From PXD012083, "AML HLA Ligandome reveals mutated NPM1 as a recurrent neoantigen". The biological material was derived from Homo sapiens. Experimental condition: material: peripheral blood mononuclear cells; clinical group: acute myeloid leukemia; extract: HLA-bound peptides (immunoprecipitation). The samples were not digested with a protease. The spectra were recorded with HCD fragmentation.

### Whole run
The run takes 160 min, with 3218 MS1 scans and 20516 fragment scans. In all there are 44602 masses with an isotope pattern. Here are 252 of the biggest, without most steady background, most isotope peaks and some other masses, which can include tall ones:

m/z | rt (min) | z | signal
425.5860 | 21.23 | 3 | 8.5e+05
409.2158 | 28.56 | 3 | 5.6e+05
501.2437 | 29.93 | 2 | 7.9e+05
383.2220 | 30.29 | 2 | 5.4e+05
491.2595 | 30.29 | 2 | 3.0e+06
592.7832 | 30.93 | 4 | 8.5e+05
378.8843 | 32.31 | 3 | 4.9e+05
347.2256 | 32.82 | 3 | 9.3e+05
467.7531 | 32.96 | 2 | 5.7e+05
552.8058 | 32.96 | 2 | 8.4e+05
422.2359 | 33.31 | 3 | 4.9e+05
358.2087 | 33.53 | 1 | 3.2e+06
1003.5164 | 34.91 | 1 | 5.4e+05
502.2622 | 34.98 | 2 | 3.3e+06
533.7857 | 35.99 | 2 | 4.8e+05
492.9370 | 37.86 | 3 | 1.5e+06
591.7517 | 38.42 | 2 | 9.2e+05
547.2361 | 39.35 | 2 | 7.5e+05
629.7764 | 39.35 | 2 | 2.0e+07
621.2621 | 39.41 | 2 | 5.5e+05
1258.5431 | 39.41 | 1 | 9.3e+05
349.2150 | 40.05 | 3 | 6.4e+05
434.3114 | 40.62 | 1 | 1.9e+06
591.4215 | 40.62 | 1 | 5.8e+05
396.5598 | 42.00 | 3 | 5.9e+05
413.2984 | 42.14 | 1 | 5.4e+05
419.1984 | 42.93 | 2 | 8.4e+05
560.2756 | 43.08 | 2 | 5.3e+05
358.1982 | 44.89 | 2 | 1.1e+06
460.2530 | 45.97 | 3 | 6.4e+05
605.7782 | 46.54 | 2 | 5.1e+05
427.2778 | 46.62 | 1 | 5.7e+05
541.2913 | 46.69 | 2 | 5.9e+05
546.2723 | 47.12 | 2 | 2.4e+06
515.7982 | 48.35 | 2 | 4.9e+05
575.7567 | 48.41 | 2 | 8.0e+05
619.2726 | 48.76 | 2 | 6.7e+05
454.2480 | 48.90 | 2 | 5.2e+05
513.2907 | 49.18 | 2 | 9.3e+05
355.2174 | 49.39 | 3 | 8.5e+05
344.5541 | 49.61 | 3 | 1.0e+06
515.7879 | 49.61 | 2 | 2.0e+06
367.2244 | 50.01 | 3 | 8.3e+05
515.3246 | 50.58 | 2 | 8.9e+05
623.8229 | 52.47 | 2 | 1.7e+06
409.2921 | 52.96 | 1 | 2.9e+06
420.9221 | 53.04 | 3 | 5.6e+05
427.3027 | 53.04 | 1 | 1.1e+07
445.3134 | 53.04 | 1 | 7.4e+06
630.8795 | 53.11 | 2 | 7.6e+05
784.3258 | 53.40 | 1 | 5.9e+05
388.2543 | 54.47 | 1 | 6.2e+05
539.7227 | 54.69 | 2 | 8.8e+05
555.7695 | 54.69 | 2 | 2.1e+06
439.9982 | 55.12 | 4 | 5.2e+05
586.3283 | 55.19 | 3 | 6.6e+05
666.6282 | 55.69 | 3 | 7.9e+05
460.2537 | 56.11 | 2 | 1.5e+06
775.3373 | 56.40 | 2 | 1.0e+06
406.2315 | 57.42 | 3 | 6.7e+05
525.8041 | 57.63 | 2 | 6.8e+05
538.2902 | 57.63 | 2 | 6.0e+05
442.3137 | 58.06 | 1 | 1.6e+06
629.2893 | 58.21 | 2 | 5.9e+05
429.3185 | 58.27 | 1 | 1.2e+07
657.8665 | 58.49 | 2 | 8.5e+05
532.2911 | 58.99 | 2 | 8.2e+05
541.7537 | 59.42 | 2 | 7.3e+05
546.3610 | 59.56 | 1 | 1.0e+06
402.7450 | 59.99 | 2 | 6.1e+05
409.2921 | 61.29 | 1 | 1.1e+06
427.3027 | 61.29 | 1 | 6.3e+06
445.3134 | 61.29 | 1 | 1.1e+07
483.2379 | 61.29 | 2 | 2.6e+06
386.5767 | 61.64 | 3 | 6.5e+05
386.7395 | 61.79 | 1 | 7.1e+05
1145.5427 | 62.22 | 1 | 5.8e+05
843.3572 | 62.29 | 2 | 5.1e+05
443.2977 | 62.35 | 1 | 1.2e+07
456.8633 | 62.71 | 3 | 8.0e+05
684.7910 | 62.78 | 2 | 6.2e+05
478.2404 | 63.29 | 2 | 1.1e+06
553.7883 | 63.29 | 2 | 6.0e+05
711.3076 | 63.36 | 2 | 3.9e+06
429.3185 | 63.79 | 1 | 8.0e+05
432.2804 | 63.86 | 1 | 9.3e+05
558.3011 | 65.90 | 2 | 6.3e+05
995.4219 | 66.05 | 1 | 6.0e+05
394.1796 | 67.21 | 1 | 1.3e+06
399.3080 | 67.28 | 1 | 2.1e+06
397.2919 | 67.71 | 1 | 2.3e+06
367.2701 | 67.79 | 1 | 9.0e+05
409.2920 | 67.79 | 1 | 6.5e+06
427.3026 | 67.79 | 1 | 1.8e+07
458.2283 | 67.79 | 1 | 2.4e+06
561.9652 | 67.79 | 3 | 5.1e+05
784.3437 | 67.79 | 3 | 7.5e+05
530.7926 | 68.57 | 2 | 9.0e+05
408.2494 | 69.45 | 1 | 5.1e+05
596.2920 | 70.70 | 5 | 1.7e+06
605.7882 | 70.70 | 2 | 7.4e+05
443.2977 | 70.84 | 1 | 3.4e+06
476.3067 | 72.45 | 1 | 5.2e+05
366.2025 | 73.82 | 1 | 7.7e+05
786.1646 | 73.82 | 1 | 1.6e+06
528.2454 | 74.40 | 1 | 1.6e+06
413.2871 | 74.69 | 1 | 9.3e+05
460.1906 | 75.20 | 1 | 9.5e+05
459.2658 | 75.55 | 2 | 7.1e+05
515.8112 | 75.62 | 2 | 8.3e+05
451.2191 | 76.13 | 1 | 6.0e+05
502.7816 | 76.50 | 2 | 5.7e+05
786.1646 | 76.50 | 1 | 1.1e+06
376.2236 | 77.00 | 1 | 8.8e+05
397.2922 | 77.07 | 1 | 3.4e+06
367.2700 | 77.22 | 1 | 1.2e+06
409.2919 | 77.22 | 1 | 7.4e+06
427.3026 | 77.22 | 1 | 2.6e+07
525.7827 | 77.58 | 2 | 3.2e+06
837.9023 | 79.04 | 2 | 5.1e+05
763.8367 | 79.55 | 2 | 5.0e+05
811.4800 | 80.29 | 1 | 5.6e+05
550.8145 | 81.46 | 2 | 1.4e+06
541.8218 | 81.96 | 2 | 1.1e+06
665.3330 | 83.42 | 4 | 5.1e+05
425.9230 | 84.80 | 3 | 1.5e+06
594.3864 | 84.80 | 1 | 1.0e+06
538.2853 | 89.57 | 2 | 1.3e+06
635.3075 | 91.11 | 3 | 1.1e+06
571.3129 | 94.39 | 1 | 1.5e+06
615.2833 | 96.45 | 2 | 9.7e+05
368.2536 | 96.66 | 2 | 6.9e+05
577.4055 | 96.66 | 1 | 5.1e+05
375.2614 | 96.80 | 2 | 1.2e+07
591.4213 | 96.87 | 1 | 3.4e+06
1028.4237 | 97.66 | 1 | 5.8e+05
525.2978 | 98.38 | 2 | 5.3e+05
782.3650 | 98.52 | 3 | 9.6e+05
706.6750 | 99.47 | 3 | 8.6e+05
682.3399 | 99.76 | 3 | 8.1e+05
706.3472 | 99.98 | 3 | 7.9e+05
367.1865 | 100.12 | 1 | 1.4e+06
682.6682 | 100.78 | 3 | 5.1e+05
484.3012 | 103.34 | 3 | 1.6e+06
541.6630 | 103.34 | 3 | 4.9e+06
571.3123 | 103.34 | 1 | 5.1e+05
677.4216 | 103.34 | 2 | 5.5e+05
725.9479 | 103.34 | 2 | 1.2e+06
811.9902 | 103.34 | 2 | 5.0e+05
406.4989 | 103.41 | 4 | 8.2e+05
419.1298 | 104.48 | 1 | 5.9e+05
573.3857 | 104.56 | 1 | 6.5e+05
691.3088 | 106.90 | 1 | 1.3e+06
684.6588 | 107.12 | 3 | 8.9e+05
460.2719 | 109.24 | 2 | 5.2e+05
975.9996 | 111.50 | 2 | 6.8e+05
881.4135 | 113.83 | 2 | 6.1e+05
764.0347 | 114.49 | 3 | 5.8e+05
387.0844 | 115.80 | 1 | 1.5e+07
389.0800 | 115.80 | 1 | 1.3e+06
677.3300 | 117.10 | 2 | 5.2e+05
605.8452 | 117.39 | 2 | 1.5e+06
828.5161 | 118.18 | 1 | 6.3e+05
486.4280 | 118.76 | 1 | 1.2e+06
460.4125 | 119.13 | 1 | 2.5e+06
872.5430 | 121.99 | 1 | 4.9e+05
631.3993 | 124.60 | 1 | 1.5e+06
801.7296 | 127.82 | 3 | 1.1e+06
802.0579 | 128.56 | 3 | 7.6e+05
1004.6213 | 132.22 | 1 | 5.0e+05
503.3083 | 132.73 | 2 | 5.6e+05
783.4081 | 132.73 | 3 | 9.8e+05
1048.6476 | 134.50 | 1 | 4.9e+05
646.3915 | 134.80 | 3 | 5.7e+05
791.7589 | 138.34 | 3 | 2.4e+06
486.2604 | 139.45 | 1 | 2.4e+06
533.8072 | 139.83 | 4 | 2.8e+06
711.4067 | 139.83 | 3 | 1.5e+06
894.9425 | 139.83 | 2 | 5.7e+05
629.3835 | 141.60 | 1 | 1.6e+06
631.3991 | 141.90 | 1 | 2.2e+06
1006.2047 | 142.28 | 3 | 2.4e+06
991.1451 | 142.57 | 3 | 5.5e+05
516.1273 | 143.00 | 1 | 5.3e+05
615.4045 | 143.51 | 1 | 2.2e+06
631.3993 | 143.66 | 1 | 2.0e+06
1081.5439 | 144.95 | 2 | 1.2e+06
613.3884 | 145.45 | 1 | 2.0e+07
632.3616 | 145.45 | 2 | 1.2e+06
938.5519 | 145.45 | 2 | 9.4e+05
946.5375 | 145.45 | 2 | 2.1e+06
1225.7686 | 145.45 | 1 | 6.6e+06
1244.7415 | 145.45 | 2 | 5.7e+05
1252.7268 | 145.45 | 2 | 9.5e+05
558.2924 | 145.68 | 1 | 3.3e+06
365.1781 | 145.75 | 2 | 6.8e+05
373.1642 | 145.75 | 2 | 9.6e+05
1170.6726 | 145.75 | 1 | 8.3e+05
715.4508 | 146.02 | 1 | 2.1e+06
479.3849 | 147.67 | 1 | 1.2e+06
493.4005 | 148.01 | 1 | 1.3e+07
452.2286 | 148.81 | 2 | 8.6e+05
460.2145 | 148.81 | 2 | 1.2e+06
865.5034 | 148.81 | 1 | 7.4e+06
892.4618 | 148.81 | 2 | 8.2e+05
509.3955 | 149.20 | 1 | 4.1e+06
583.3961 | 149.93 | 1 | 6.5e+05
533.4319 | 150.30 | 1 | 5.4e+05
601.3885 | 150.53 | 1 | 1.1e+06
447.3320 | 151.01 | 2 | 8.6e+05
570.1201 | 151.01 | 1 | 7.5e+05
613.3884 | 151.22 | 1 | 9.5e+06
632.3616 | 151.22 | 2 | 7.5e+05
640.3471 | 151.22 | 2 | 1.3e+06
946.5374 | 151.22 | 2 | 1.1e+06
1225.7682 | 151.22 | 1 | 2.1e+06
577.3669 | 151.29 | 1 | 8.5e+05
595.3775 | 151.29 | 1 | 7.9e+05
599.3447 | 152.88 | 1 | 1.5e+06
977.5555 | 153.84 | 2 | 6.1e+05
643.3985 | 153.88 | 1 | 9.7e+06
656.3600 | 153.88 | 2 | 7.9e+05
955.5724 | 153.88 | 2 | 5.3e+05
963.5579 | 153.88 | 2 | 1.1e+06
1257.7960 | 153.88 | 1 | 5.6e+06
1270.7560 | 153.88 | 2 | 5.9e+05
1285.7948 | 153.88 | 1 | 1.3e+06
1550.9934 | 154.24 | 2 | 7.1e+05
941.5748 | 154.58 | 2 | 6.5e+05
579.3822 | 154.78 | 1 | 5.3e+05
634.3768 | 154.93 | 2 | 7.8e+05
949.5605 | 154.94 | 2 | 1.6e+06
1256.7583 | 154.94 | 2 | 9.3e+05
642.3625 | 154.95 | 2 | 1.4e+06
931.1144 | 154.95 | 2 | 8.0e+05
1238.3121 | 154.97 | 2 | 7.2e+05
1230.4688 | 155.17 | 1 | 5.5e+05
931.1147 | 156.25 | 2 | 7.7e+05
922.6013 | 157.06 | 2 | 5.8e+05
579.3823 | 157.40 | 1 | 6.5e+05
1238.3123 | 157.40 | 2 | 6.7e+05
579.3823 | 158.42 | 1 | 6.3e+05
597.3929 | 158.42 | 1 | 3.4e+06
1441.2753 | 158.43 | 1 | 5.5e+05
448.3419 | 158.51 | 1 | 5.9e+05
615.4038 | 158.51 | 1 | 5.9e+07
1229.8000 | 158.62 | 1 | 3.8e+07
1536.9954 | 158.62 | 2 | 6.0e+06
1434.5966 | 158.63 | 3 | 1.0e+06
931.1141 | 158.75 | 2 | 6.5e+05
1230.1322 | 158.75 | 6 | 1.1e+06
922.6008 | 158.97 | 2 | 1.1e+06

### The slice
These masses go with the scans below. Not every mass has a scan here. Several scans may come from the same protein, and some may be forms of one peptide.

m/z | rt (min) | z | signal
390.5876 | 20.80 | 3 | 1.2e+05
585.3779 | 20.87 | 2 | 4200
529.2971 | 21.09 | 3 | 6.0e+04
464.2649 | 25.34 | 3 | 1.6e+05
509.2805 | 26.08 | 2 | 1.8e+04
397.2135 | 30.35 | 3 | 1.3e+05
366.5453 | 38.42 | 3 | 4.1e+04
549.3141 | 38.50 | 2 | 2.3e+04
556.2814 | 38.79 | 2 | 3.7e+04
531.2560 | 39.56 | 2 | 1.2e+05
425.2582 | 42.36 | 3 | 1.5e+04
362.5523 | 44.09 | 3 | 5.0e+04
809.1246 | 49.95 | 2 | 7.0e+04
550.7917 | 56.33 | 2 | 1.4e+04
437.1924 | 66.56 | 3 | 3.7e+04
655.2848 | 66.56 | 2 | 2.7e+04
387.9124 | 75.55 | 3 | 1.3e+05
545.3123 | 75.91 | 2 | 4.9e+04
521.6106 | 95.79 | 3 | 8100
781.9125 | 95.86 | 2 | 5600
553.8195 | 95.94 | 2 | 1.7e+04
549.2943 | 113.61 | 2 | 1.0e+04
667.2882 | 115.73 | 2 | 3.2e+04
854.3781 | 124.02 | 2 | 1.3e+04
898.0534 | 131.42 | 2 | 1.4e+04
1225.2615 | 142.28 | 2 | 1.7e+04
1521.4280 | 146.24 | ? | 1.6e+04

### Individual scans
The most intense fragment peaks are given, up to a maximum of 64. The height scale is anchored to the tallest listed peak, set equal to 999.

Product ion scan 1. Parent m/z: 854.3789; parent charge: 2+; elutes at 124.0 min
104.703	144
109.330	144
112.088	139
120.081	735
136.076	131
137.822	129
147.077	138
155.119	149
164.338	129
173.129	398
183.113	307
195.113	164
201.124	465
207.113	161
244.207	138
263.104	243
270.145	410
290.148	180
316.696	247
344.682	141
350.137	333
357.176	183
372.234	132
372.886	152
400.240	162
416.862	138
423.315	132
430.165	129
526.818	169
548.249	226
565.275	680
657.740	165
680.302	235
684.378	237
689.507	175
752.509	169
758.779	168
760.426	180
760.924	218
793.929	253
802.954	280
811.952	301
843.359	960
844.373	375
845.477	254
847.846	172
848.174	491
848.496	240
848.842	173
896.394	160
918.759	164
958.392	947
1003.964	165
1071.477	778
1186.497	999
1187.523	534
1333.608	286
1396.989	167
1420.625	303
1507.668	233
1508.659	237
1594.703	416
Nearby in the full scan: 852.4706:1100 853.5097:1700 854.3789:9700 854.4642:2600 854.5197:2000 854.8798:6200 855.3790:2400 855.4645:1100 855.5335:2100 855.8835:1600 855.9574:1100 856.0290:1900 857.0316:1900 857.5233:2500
Marked peaks: 290.148: y2+ +RD, 565.275: y4+ +FQ, 680.302: y5+ +D, 843.359: y6+ +Y, 958.392: y7+ +D, 1071.477: y8+ +L, 1186.497: y9+ +D, 201.124: b2+ +LS, 548.249: y4-NH3+, 183.113: b2-H2O+, 270.145: b3-H2O+, 357.176: b4-H2O+, 173.129: a2+, 263.104: int FD, 350.137: int SFD, 112.088: imm R-NH3, 120.081: imm F, 136.076: imm Y
Best hit: LSSSFDLDYDFQRD
ID confidence: 99%

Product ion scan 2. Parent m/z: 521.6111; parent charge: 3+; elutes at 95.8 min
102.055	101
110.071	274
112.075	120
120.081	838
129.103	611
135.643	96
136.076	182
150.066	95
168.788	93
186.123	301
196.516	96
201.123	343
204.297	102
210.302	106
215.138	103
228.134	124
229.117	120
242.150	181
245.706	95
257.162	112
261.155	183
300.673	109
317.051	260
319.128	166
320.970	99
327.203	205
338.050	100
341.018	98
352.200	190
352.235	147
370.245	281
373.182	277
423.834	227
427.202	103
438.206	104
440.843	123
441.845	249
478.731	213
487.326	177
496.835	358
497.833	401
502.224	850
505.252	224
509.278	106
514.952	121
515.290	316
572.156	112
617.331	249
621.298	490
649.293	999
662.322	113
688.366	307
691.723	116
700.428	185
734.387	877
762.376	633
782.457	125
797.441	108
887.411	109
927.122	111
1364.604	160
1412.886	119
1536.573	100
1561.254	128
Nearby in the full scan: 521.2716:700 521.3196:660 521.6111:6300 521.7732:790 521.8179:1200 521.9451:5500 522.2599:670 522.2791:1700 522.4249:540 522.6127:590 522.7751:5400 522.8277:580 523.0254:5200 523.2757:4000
Marked peaks: 319.128: y3+ +QDG, 617.331: y6+ +GKL, 688.366: y7+ +A, 373.182: b3+ +RSE, 502.224: b4+ +E, 649.293: b5+ +F, 762.376: b6+ +L, 621.298: a5+, 734.387: a6+, 242.150: int IAG, 257.162: int AGK, 370.245: int KLQ, 102.055: imm E, 120.081: imm F
Best hit: RSEEFLIAGKLQDG
ID confidence: 99%

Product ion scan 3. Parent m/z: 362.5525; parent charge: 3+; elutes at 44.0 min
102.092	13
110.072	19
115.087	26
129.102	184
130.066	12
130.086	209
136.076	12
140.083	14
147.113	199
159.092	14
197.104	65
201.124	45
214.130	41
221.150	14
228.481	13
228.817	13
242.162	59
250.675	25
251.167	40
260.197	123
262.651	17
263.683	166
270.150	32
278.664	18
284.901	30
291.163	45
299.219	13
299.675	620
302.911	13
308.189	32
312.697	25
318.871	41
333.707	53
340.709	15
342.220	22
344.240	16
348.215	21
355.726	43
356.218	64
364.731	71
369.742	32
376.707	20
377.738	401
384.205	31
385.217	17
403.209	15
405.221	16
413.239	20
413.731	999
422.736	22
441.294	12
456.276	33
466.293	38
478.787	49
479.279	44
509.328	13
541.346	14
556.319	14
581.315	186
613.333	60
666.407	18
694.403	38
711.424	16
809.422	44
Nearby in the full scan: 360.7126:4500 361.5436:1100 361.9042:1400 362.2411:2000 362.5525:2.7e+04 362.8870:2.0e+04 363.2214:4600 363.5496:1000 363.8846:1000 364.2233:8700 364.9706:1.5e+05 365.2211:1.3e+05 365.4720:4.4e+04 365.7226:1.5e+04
Marked peaks: 147.113: y1+ +K, 260.197: y2+ +L, 214.130: b2+ +GR, 242.162: b4++ +IR, 299.675: b5++ +D, 711.424: b6+ +I, 356.218: b6++, 413.731: b7++ +D, 129.102: y1-H2O+, 130.086: y1-NH3+, 197.104: b2-NH3+, 466.293: b4-NH3+, 581.315: b5-NH3+, 291.163: b5-NH3++, 694.403: b6-NH3+, 809.422: b7-NH3+, 405.221: b7-NH3++, 299.219: a3+
Best hit: GRIRDIDLK
ID confidence: 99%

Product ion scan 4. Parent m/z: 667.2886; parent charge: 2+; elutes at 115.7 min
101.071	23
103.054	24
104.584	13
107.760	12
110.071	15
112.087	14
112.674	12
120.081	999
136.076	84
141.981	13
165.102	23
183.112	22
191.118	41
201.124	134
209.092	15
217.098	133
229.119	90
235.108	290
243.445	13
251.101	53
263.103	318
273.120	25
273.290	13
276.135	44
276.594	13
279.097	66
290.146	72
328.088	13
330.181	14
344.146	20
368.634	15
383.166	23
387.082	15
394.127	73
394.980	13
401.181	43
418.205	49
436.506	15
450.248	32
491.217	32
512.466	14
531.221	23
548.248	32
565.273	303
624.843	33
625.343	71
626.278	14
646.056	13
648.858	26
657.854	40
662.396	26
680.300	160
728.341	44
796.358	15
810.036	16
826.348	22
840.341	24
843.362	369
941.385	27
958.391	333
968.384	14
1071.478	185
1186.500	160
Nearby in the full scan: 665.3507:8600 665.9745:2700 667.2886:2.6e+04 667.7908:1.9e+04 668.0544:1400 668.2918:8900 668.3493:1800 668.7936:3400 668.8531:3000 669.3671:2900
Relative to scan 1, this peptide measures about 374.18 Da lighter. Shared peaks include scan 1's y2+, y4+, y5+, y6+, y7+, y8+ and y9+.
Marked peaks: 290.146: y2+ +RD, 418.205: y3+ +Q, 565.273: y4+ +F, 680.300: y5+ +D, 843.362: y6+ +Y, 958.391: y7+ +D, 1071.478: y8+ +L, 1186.500: y9+ +D, 263.103: b2+ +FD, 491.217: b4+ +LD, 273.120: y2-NH3+, 401.181: y3-NH3+, 548.248: y4-NH3+, 235.108: a2+, 201.124: int DL-CO, 229.119: int DL, 251.101: int DY-CO, 276.135: int FQ, 279.097: int DY, 344.146: int DLD, 394.127: int DYD, 101.071: imm Q, 112.087: imm R-NH3, 120.081: imm F, 136.076: imm Y
Best hit: FDLDYDFQRD
ID confidence: 99%

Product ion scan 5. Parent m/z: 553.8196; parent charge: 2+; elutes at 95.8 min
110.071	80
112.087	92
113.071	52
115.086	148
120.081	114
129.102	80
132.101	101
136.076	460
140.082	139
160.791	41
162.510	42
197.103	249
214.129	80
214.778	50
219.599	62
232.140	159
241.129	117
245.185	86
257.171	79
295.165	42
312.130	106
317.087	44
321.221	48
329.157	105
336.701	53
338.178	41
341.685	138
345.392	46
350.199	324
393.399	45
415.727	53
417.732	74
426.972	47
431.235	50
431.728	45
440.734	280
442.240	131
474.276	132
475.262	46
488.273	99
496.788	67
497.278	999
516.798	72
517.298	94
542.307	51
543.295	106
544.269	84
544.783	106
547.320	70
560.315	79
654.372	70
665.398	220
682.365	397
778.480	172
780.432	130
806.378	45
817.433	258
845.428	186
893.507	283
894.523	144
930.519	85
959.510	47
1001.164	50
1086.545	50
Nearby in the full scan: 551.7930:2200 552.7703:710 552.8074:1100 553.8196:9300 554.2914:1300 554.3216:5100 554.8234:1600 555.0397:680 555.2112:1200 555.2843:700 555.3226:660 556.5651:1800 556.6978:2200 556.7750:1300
Marked peaks: 132.101: y1+ +I, 245.185: y2+ +L, 665.398: y5+ +TRY, 778.480: y6+ +I, 893.507: y7+ +D, 214.129: b2+ +GR, 329.157: b3+ +D, 442.240: b4+ +I, 543.295: b5+ +T, 350.199: b6++ +R, 431.728: b7++ +Y, 488.273: b8++ +L, 547.320: y4-NH3+, 516.798: y8-NH3++, 197.103: b2-NH3+, 312.130: b3-NH3+, 682.365: b6-NH3+, 341.685: b6-NH3++, 845.428: b7-NH3+, 112.087: imm R-NH3, 136.076: imm Y
Best hit: GRDITRYLI
ID confidence: 99%

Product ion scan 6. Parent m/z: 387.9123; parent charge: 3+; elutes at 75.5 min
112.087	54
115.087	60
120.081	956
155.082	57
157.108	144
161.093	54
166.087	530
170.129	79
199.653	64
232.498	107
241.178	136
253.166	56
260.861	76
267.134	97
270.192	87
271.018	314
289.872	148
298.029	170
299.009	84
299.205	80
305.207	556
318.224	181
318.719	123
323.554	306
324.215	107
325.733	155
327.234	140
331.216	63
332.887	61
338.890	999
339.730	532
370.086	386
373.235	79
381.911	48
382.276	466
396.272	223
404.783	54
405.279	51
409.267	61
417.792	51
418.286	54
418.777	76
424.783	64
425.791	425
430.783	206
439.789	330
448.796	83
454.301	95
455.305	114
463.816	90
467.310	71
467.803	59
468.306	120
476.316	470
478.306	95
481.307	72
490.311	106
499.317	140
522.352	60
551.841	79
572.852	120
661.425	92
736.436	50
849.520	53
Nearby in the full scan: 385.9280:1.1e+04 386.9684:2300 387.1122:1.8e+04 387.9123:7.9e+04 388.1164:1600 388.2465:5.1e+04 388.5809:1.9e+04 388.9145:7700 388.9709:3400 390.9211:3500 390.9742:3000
Marked peaks: 166.087: y1+ +F, 267.134: y2+ +T, 736.436: y6+, 849.520: y7+ +I, 157.108: b2++ +RR, 270.192: b4++ +IL, 404.783: b6++ +RL, 409.267: b3-NH3+, 522.352: b4-NH3+, 339.730: b5-NH3++, 396.272: b6-NH3++, 439.789: b7-NH3++, 490.311: b8-NH3++, 381.911: p-H2O+++, 112.087: imm R-NH3, 120.081: imm F
Best hit: RRILRLSTF
ID confidence: 99%

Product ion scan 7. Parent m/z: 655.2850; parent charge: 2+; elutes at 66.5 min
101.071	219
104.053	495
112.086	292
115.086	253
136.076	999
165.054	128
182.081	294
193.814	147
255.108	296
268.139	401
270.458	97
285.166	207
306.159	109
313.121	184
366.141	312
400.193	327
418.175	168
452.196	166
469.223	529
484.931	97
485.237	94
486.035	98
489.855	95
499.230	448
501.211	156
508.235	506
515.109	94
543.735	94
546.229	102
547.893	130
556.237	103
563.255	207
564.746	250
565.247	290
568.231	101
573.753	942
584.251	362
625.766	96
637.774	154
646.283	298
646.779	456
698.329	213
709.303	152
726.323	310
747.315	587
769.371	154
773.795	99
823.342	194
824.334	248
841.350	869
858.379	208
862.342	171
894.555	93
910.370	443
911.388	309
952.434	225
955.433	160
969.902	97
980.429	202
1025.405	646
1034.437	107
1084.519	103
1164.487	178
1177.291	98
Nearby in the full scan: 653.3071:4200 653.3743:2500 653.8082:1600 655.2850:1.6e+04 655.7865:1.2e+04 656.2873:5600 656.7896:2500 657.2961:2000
Marked peaks: 182.081: y1+ +Y, 313.121: y2+ +M, 469.223: y3+ +R, 584.251: y4+ +D, 747.315: y5+ +Y, 910.370: y6+ +Y, 1025.405: y7+ +D, 285.166: b2+ +QR, 400.193: b3+ +D, 563.255: b4+ +Y, 726.323: b5+ +Y, 841.350: b6+ +D, 499.230: b7++ +R, 564.746: b8++ +M, 452.196: y3-NH3+, 1164.487: y8-NH3+, 268.139: b2-NH3+, 546.229: b4-NH3+, 709.303: b5-NH3+, 823.342: b6-H2O+, 824.334: b6-NH3+, 980.429: b7-NH3+, 556.237: b8-NH3++, 101.071: a1+, 698.329: a5+, 646.283: p-H2O++, 646.779: p-NH3++, 104.053: imm M, 112.086: imm R-NH3, 136.076: imm Y, 565.247: b8++ isotope
Best hit: QRDYYDRMY
ID confidence: 99%

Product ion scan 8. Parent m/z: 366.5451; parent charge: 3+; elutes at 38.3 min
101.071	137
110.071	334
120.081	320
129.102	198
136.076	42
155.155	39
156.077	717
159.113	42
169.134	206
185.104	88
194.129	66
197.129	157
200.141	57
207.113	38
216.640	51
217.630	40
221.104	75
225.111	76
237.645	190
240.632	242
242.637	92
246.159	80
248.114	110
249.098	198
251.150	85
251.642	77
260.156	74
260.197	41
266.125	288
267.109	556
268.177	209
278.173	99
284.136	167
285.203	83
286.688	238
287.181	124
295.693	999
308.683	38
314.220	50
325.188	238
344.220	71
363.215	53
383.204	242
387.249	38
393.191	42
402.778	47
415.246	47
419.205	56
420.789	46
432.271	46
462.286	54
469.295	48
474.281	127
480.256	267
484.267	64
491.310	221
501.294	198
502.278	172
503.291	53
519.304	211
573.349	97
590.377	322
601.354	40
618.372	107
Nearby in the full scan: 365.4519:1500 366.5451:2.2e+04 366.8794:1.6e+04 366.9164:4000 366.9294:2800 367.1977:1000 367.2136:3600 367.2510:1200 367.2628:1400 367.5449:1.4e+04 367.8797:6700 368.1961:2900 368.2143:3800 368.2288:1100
Marked peaks: 156.077: y1+ +H, 284.136: y2+ +Q, 383.204: y3+ +V, 480.256: y4+ +P, 240.632: y4++, 285.203: b2+ +KR, 432.271: b3+ +F, 216.640: b3++, 519.304: b4+ +S, 260.156: b4++, 618.372: b5+ +V, 266.125: y2-H2O+, 267.109: y2-NH3+, 268.177: b2-NH3+, 415.246: b3-NH3+, 501.294: b4-H2O+, 502.278: b4-NH3+, 251.150: b4-H2O++, 251.642: b4-NH3++, 491.310: a4+, 590.377: a5+, 169.134: int VP-CO, 197.129: int VP, 325.188: int PVQ, 101.071: imm Q, 110.071: imm H, 120.081: imm F
Best hit: KRFSVPVQH
ID confidence: 99%

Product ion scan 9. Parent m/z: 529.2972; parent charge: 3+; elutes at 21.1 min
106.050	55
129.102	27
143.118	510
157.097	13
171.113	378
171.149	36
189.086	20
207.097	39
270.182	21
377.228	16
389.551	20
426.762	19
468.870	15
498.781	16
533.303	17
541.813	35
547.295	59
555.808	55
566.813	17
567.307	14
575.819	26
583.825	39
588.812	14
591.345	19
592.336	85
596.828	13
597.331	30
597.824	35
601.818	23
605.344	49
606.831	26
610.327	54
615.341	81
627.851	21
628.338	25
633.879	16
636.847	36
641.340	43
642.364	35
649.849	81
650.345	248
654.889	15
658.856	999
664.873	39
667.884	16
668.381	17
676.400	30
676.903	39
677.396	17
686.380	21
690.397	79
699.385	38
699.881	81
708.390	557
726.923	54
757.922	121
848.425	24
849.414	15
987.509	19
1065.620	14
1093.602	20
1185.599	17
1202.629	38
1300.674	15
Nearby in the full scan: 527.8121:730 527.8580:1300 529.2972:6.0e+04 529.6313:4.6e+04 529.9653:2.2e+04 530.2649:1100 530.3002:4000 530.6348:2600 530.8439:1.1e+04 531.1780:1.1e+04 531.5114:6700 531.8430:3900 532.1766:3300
Marked peaks: 106.050: y1+ +S, 207.097: y2+ +T, 848.425: y8+, 566.813: y10++ +KR, 610.327: y11++ +S, 658.856: y12++ +P, 708.390: y13++ +V, 757.922: y14++ +V, 171.113: b2+ +AV, 270.182: b3+ +V, 690.397: b13++, 189.086: y2-H2O+, 1202.629: y11-NH3+, 601.818: y11-NH3++, 649.849: y12-H2O++, 650.345: y12-NH3++, 699.385: y13-H2O++, 699.881: y13-NH3++, 143.118: a2+
Best hit: AVVPSKRQRVSGNTS
ID confidence: 99%

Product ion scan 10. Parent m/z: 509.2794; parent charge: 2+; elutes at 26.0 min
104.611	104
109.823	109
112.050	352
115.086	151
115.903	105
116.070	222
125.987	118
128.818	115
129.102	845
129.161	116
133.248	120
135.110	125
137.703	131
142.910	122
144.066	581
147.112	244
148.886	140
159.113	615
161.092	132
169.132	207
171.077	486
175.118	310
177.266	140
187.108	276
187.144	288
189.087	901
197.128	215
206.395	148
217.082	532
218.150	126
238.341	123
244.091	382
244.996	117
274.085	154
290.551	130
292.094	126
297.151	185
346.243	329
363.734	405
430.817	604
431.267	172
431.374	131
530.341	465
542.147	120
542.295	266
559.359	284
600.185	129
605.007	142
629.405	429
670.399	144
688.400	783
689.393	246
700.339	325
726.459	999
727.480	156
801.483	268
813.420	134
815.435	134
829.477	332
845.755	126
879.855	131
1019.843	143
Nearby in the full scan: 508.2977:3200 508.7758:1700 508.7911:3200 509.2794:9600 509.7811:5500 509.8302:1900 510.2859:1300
Marked peaks: 175.118: y1+ +R, 431.267: y3+ +QK, 530.341: y4+ +V, 629.405: y5+ +V, 726.459: y6+ +P, 363.734: y6++, 829.477: y7+ +C, 189.087: b2+ +TS, 292.094: b3+ +C, 171.077: b2-H2O+, 274.085: b3-H2O+, 161.092: a2+
Best hit: TSCPVVQKR
ID confidence: 99%

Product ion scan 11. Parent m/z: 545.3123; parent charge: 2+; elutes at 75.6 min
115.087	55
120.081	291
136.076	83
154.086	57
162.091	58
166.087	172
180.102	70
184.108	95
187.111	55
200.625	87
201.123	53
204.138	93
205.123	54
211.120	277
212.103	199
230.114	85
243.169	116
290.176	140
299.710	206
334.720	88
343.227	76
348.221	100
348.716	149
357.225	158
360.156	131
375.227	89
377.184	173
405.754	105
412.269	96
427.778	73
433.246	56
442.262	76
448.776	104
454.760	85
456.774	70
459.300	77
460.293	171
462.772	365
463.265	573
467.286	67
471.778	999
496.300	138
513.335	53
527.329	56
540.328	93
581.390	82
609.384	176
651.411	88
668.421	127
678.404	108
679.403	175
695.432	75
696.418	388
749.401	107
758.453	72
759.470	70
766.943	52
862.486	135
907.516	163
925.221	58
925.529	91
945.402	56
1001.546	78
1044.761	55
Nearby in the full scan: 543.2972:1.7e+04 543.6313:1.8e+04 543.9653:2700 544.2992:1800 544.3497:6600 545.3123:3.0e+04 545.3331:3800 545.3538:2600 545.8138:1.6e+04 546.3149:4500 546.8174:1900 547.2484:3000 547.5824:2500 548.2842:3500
Marked peaks: 166.087: y1+ +F, 749.401: y6+, 862.486: y7+ +L, 412.269: b4+, 540.328: b5+ +Q, 696.418: b6+ +R, 348.716: b6++, 462.772: b8++ +ID, 1001.546: y8-NH3+, 211.120: b2-NH3+, 678.404: b6-H2O+, 679.403: b6-NH3+, 907.516: b8-NH3+, 120.081: imm F
Best hit: ARLAQRIDF
ID confidence: 99%

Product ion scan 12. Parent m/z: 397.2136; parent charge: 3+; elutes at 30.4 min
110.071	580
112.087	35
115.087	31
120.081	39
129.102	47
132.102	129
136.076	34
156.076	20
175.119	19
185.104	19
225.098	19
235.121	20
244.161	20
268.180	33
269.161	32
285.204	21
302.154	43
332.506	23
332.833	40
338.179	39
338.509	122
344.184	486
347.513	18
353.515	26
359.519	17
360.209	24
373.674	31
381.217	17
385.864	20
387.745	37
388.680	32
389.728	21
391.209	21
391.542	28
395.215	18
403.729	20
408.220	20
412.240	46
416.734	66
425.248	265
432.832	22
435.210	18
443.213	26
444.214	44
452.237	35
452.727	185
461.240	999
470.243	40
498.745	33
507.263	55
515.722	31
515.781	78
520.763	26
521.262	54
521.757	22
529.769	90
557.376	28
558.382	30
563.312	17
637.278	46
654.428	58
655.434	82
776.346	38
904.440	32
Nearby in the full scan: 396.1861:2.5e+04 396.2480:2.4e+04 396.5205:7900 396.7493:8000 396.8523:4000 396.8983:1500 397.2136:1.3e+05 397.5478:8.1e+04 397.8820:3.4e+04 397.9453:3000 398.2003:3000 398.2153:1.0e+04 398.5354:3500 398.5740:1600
Marked peaks: 132.102: y1+ +L, 269.161: y2+ +H, 285.204: b2+ +KR, 563.312: b4+ +FM, 360.209: b5++ +R, 403.729: b6++ +S, 461.240: b7++ +D, 529.769: b8++ +H, 444.214: y7-H2O++, 268.180: b2-NH3+, 395.215: b6-NH3++, 904.440: b7-NH3+, 452.237: b7-H2O++, 452.727: b7-NH3++, 520.763: b8-H2O++, 521.262: b8-NH3++, 391.209: p-H2O+++, 391.542: p-NH3+++, 110.071: imm H, 112.087: imm R-NH3, 120.081: imm F
Best hit: KRFMRSDHL
ID confidence: 99%

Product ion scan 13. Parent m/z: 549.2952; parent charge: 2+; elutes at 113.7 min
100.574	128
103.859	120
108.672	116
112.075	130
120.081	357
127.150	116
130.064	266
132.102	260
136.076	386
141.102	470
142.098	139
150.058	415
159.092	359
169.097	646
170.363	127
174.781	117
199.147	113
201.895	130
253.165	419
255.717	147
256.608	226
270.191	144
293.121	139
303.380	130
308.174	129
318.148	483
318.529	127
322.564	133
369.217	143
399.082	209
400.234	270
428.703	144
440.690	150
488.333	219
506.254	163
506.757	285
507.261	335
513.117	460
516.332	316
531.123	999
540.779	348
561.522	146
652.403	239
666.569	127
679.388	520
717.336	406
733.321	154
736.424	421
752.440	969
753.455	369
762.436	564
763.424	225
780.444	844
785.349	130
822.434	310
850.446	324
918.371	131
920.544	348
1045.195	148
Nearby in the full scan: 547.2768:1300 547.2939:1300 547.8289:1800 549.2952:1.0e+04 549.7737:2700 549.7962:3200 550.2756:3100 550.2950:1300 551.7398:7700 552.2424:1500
Marked peaks: 150.058: y1+ +M, 318.148: y3+ +PA, 270.191: b2+ +IR, 516.332: b4+ +FV, 679.388: b5+ +Y, 780.444: b6+ +T, 253.165: b2-NH3+, 400.234: b3-NH3+, 762.436: b6-H2O+, 763.424: b6-NH3+, 488.333: a4+, 752.440: a6+, 540.779: p-NH3++, 120.081: imm F, 136.076: imm Y
Best hit: IRFVYTPAM
ID confidence: 99%

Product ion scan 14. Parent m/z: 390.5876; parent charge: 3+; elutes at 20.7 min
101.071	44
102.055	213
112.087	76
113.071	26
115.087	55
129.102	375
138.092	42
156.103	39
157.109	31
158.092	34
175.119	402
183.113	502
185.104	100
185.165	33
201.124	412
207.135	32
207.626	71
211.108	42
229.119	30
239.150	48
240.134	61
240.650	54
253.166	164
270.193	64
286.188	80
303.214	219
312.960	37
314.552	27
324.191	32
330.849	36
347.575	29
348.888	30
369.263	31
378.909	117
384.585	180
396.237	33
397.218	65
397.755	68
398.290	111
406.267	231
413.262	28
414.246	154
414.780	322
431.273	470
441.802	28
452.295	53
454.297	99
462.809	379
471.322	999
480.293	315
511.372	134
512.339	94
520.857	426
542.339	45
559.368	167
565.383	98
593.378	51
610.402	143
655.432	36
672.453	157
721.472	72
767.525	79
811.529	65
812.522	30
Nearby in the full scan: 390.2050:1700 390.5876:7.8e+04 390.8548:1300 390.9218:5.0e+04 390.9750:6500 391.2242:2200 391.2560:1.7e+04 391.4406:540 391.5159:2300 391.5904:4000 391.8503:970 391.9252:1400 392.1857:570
Marked peaks: 175.119: y1+ +R, 303.214: y2+ +K, 431.273: y3+ +Q, 559.368: y4+ +K, 672.453: y5+ +L, 414.780: y6++ +R, 471.322: y7++ +I, 314.552: y7+++, 520.857: y8++ +V, 347.575: y8+++, 229.119: b2+ +EV, 157.109: y1-H2O+, 158.092: y1-NH3+, 286.188: y2-NH3+, 413.262: y3-H2O+, 414.246: y3-NH3+, 207.626: y3-NH3++, 542.339: y4-NH3+, 655.432: y5-NH3+, 811.529: y6-NH3+, 406.267: y6-NH3++, 462.809: y7-NH3++, 512.339: y8-NH3++, 211.108: b2-H2O+, 324.191: b3-H2O+, 480.293: b4-H2O+, 240.650: b4-H2O++, 593.378: b5-H2O+, 721.472: b6-H2O+, 102.055: a1+, 201.124: a2+, 384.585: p-H2O+++, 270.193: int IR, 369.263: int VIR, 398.290: int RLK, 511.372: int IRLK, 101.071: imm Q, 112.087: imm R-NH3
Best hit: EVIRLKQKR
ID confidence: 99%

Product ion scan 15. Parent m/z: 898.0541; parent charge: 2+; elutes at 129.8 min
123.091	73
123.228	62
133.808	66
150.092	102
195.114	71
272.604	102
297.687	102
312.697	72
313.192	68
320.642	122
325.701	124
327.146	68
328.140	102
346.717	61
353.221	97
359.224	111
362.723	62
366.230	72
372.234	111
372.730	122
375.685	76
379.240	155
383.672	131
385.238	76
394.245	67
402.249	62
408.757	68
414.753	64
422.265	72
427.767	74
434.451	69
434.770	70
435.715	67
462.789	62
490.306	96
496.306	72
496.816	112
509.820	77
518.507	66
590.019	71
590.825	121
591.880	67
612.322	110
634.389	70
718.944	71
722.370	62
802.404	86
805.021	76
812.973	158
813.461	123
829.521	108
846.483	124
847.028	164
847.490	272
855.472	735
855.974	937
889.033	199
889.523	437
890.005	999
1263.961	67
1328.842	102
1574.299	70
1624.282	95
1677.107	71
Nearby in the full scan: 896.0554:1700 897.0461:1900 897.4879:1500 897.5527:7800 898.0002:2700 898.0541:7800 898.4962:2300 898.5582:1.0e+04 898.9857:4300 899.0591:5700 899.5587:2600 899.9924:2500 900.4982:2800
Marked peaks: no assignments
Best hit: no confident match

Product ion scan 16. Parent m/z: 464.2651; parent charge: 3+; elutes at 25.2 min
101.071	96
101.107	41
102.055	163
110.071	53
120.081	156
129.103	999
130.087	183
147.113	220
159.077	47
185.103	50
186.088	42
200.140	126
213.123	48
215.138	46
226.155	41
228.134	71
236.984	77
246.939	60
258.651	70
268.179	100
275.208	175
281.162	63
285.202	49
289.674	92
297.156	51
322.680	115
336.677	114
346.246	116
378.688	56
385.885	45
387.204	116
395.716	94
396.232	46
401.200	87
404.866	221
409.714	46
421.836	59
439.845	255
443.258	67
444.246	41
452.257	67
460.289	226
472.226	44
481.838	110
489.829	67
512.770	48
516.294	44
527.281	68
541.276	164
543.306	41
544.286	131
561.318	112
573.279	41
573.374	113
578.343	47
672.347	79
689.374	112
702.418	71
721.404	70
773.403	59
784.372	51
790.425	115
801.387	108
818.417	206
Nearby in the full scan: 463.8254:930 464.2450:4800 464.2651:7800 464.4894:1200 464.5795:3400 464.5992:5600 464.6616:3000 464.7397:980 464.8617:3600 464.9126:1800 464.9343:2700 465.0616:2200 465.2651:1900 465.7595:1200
Marked peaks: 147.113: y1+ +K, 275.208: y2+ +K, 346.246: y3+ +A, 460.289: y4+ +N, 573.374: y5+ +I, 702.418: y6+ +E, 285.202: b2+ +KR, 561.318: b4+ +FE, 281.162: b4++, 689.374: b5+ +Q, 818.417: b6+ +E, 409.714: b6++, 129.103: y1-H2O+, 130.087: y1-NH3+, 443.258: y4-NH3+, 268.179: b2-NH3+, 543.306: b4-H2O+, 544.286: b4-NH3+, 672.347: b5-NH3+, 336.677: b5-NH3++, 801.387: b6-NH3+, 401.200: b6-NH3++, 101.107: a1+, 790.425: a6+, 101.071: imm Q, 102.055: imm E, 120.081: imm F
Best hit: KRFEQEINAKK
ID confidence: 99%

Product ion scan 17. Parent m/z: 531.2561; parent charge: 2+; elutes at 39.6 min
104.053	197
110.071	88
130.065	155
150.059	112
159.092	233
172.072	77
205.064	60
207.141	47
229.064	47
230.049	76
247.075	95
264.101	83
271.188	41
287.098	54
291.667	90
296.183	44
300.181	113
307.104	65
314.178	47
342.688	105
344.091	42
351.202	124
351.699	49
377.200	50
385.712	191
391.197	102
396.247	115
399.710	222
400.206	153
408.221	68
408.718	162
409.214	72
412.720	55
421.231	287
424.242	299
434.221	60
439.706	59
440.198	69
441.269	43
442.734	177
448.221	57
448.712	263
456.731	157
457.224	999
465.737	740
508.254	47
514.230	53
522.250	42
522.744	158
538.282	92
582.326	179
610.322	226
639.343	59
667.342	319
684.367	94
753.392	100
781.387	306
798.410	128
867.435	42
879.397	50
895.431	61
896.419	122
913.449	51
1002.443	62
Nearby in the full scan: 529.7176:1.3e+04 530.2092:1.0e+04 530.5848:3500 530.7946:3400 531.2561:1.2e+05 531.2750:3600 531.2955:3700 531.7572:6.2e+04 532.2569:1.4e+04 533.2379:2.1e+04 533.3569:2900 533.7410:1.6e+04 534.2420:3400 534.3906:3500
Marked peaks: 150.059: y1+ +M, 264.101: y2+ +N, 441.269: b4+, 314.178: b5++ +W, 684.367: b6+ +G, 342.688: b6++, 798.410: b7+ +N, 399.710: b7++, 456.731: b8++ +N, 247.075: y2-NH3+, 296.183: b2-NH3+, 424.242: b4-NH3+, 610.322: b5-NH3+, 667.342: b6-NH3+, 781.387: b7-NH3+, 391.197: b7-NH3++, 895.431: b8-NH3+, 448.221: b8-NH3++, 522.250: p-H2O++, 522.744: p-NH3++, 104.053: imm M, 159.092: imm W
Best hit: RRGAWGNNM
ID confidence: 99%

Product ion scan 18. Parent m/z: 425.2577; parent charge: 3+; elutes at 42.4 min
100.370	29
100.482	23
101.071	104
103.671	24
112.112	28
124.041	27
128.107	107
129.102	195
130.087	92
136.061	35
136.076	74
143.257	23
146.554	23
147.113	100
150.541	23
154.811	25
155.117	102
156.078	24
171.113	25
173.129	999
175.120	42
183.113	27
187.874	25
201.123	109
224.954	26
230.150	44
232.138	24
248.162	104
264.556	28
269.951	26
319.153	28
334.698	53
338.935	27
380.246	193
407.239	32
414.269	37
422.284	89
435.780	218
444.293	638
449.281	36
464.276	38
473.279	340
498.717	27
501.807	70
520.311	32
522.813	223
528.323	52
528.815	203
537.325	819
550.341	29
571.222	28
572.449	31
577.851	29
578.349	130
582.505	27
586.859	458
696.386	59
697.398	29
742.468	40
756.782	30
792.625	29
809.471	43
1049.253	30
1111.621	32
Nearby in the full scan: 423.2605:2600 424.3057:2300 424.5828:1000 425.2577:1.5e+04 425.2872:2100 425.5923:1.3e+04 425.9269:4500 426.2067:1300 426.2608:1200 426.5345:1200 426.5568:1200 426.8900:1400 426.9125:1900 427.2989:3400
Marked peaks: 147.113: y1+ +K, 248.162: y2+ +T, 444.293: y7++, 501.807: y8++ +D, 537.325: y9++ +A, 586.859: y10++ +V, 201.123: b2+ +TV, 129.102: y1-H2O+, 130.087: y1-NH3+, 230.150: y2-H2O+, 435.780: y7-NH3++, 528.323: y9-H2O++, 528.815: y9-NH3++, 577.851: y10-H2O++, 578.349: y10-NH3++, 183.113: b2-H2O+, 173.129: a2+, 171.113: int VA
Best hit: TVADTRRLITK
ID confidence: 99%

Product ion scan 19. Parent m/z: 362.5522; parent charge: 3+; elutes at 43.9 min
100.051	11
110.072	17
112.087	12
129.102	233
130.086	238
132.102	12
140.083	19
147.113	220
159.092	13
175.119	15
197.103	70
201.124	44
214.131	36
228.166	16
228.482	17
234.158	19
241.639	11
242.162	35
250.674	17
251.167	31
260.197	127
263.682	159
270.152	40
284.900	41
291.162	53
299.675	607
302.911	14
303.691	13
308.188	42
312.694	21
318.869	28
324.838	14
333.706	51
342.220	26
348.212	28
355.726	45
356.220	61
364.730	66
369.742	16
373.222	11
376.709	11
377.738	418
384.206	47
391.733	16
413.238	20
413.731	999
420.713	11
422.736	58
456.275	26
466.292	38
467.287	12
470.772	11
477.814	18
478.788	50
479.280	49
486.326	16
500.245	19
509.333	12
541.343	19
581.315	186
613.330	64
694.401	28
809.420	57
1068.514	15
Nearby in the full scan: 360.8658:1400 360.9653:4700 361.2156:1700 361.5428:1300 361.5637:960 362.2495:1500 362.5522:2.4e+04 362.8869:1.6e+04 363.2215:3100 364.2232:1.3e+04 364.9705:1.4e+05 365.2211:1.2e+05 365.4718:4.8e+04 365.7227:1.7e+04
Same precursor as scan 3 and at about the same time. Shared peaks include scan 3's b2+, b4++, b5++, b6++, b7++, y1+ and y2+.
Marked peaks: 147.113: y1+ +K, 260.197: y2+ +L, 214.131: b2+ +GR, 242.162: b4++ +IR, 299.675: b5++ +D, 356.220: b6++ +I, 413.731: b7++ +D, 129.102: y1-H2O+, 130.086: y1-NH3+, 197.103: b2-NH3+, 466.292: b4-NH3+, 581.315: b5-NH3+, 291.162: b5-NH3++, 694.401: b6-NH3+, 809.420: b7-NH3+, 500.245: int RDID, 112.087: imm R-NH3
Best hit: GRIRDIDLK
ID confidence: 99%

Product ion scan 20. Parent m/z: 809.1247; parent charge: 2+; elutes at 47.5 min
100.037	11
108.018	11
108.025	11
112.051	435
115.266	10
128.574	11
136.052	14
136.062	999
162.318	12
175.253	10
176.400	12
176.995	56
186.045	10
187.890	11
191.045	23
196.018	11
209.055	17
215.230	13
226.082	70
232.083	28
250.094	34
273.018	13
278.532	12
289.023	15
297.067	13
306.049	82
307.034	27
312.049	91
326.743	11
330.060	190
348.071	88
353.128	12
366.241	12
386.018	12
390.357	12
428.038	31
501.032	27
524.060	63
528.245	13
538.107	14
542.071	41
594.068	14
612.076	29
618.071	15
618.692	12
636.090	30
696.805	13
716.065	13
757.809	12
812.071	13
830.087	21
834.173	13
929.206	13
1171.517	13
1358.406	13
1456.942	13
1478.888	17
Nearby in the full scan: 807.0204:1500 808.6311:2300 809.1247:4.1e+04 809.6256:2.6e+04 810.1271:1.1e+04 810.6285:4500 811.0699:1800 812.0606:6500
Marked peaks: no assignments
Best hit: unassigned

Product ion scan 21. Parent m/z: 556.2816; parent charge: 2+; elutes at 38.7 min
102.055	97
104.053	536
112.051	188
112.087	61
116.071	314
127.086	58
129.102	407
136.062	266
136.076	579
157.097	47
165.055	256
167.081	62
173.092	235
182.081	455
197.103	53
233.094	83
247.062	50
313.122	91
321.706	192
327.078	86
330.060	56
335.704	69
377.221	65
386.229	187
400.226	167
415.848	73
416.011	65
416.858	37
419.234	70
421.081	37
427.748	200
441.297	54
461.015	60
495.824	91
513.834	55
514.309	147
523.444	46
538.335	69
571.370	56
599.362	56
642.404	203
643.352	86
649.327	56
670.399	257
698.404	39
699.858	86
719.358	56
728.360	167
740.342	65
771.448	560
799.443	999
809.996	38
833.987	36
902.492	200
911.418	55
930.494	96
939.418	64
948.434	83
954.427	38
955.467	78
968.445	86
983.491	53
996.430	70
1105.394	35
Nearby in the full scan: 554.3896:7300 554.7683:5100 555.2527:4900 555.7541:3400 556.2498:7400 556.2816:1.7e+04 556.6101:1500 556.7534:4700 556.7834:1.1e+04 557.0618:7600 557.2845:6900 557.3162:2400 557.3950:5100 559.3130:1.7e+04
Marked peaks: 182.081: y1+ +Y, 313.122: y2+ +M, 955.467: y8+, 157.097: b2+ +GV, 441.297: b4+ +KR, 599.362: b6+ +SA, 670.399: b7+ +A, 335.704: b7++, 799.443: b8+ +E, 400.226: b8++, 129.102: a2+, 571.370: a6+, 642.404: a7+, 771.448: a8+, 102.055: imm E, 104.053: imm M, 112.087: imm R-NH3, 136.076: imm Y
Best hit: GVKRSAAEMY
ID confidence: 99%

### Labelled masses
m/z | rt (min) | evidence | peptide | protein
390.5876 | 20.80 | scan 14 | EVIRLKQKR | MAFB (or a close relative)
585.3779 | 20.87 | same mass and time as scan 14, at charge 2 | EVIRLKQKR | MAFB (or a close relative)
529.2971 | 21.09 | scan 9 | AVVPSKRQRVSGNTS | HNRNPC
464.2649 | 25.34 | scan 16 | KRFEQEINAKK | STK10
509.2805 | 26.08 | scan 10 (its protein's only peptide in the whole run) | TSCPVVQKR | NOL11 (rests on one peptide)
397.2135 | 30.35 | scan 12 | KRFMRSDHL | KLF9 (or a close relative)
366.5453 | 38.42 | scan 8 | KRFSVPVQH | CPNE1
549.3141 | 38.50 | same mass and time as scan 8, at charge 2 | KRFSVPVQH | CPNE1
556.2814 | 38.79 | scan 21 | GVKRSAAEMY | HNRNPC (or a close relative)
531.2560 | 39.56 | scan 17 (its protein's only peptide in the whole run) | RRGAWGNNM | FLI1 (rests on one peptide)
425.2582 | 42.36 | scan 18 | TVADTRRLITK | SNX3
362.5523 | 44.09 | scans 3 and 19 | GRIRDIDLK | SRSF5
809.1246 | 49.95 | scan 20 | unassigned | -
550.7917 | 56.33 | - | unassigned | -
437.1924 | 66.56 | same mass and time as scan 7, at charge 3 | QRDYYDRMY | HNRNPC
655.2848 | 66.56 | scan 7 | QRDYYDRMY | HNRNPC
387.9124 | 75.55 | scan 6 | RRILRLSTF | STK10
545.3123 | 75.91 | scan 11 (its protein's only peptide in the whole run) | ARLAQRIDF | MED17 (rests on one peptide)
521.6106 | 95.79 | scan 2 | RSEEFLIAGKLQDG | TIMP1
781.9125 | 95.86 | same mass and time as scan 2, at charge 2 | RSEEFLIAGKLQDG | TIMP1
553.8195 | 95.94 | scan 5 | GRDITRYLI | ACTR2
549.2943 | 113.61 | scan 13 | IRFVYTPAM | TIMP1
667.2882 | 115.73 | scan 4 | FDLDYDFQRD | HNRNPC
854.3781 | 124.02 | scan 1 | LSSSFDLDYDFQRD | HNRNPC
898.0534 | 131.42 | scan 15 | unassigned | -
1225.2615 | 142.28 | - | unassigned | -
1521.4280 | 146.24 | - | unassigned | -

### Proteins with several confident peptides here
- Scans 1, 4, 7, 9 and 21: 5 peptides of Heterogeneous nuclear ribonucleoproteins C1/C2 (HNRNPC, P07910). These scans cover residues 96-105, 118-137 and 152-166 of its 306 residues. 1 of the peptides could also come from a close relative.
- Scans 2 and 13: 2 peptides of Metalloproteinase inhibitor 1 (TIMP1, P01033). These scans cover residues 81-89 and 102-115 of its 207 residues.
- Scans 6 and 16: 2 peptides of Serine/threonine-protein kinase 10 (STK10, O94804). These scans cover residues 7-15 and 596-606 of its 968 residues.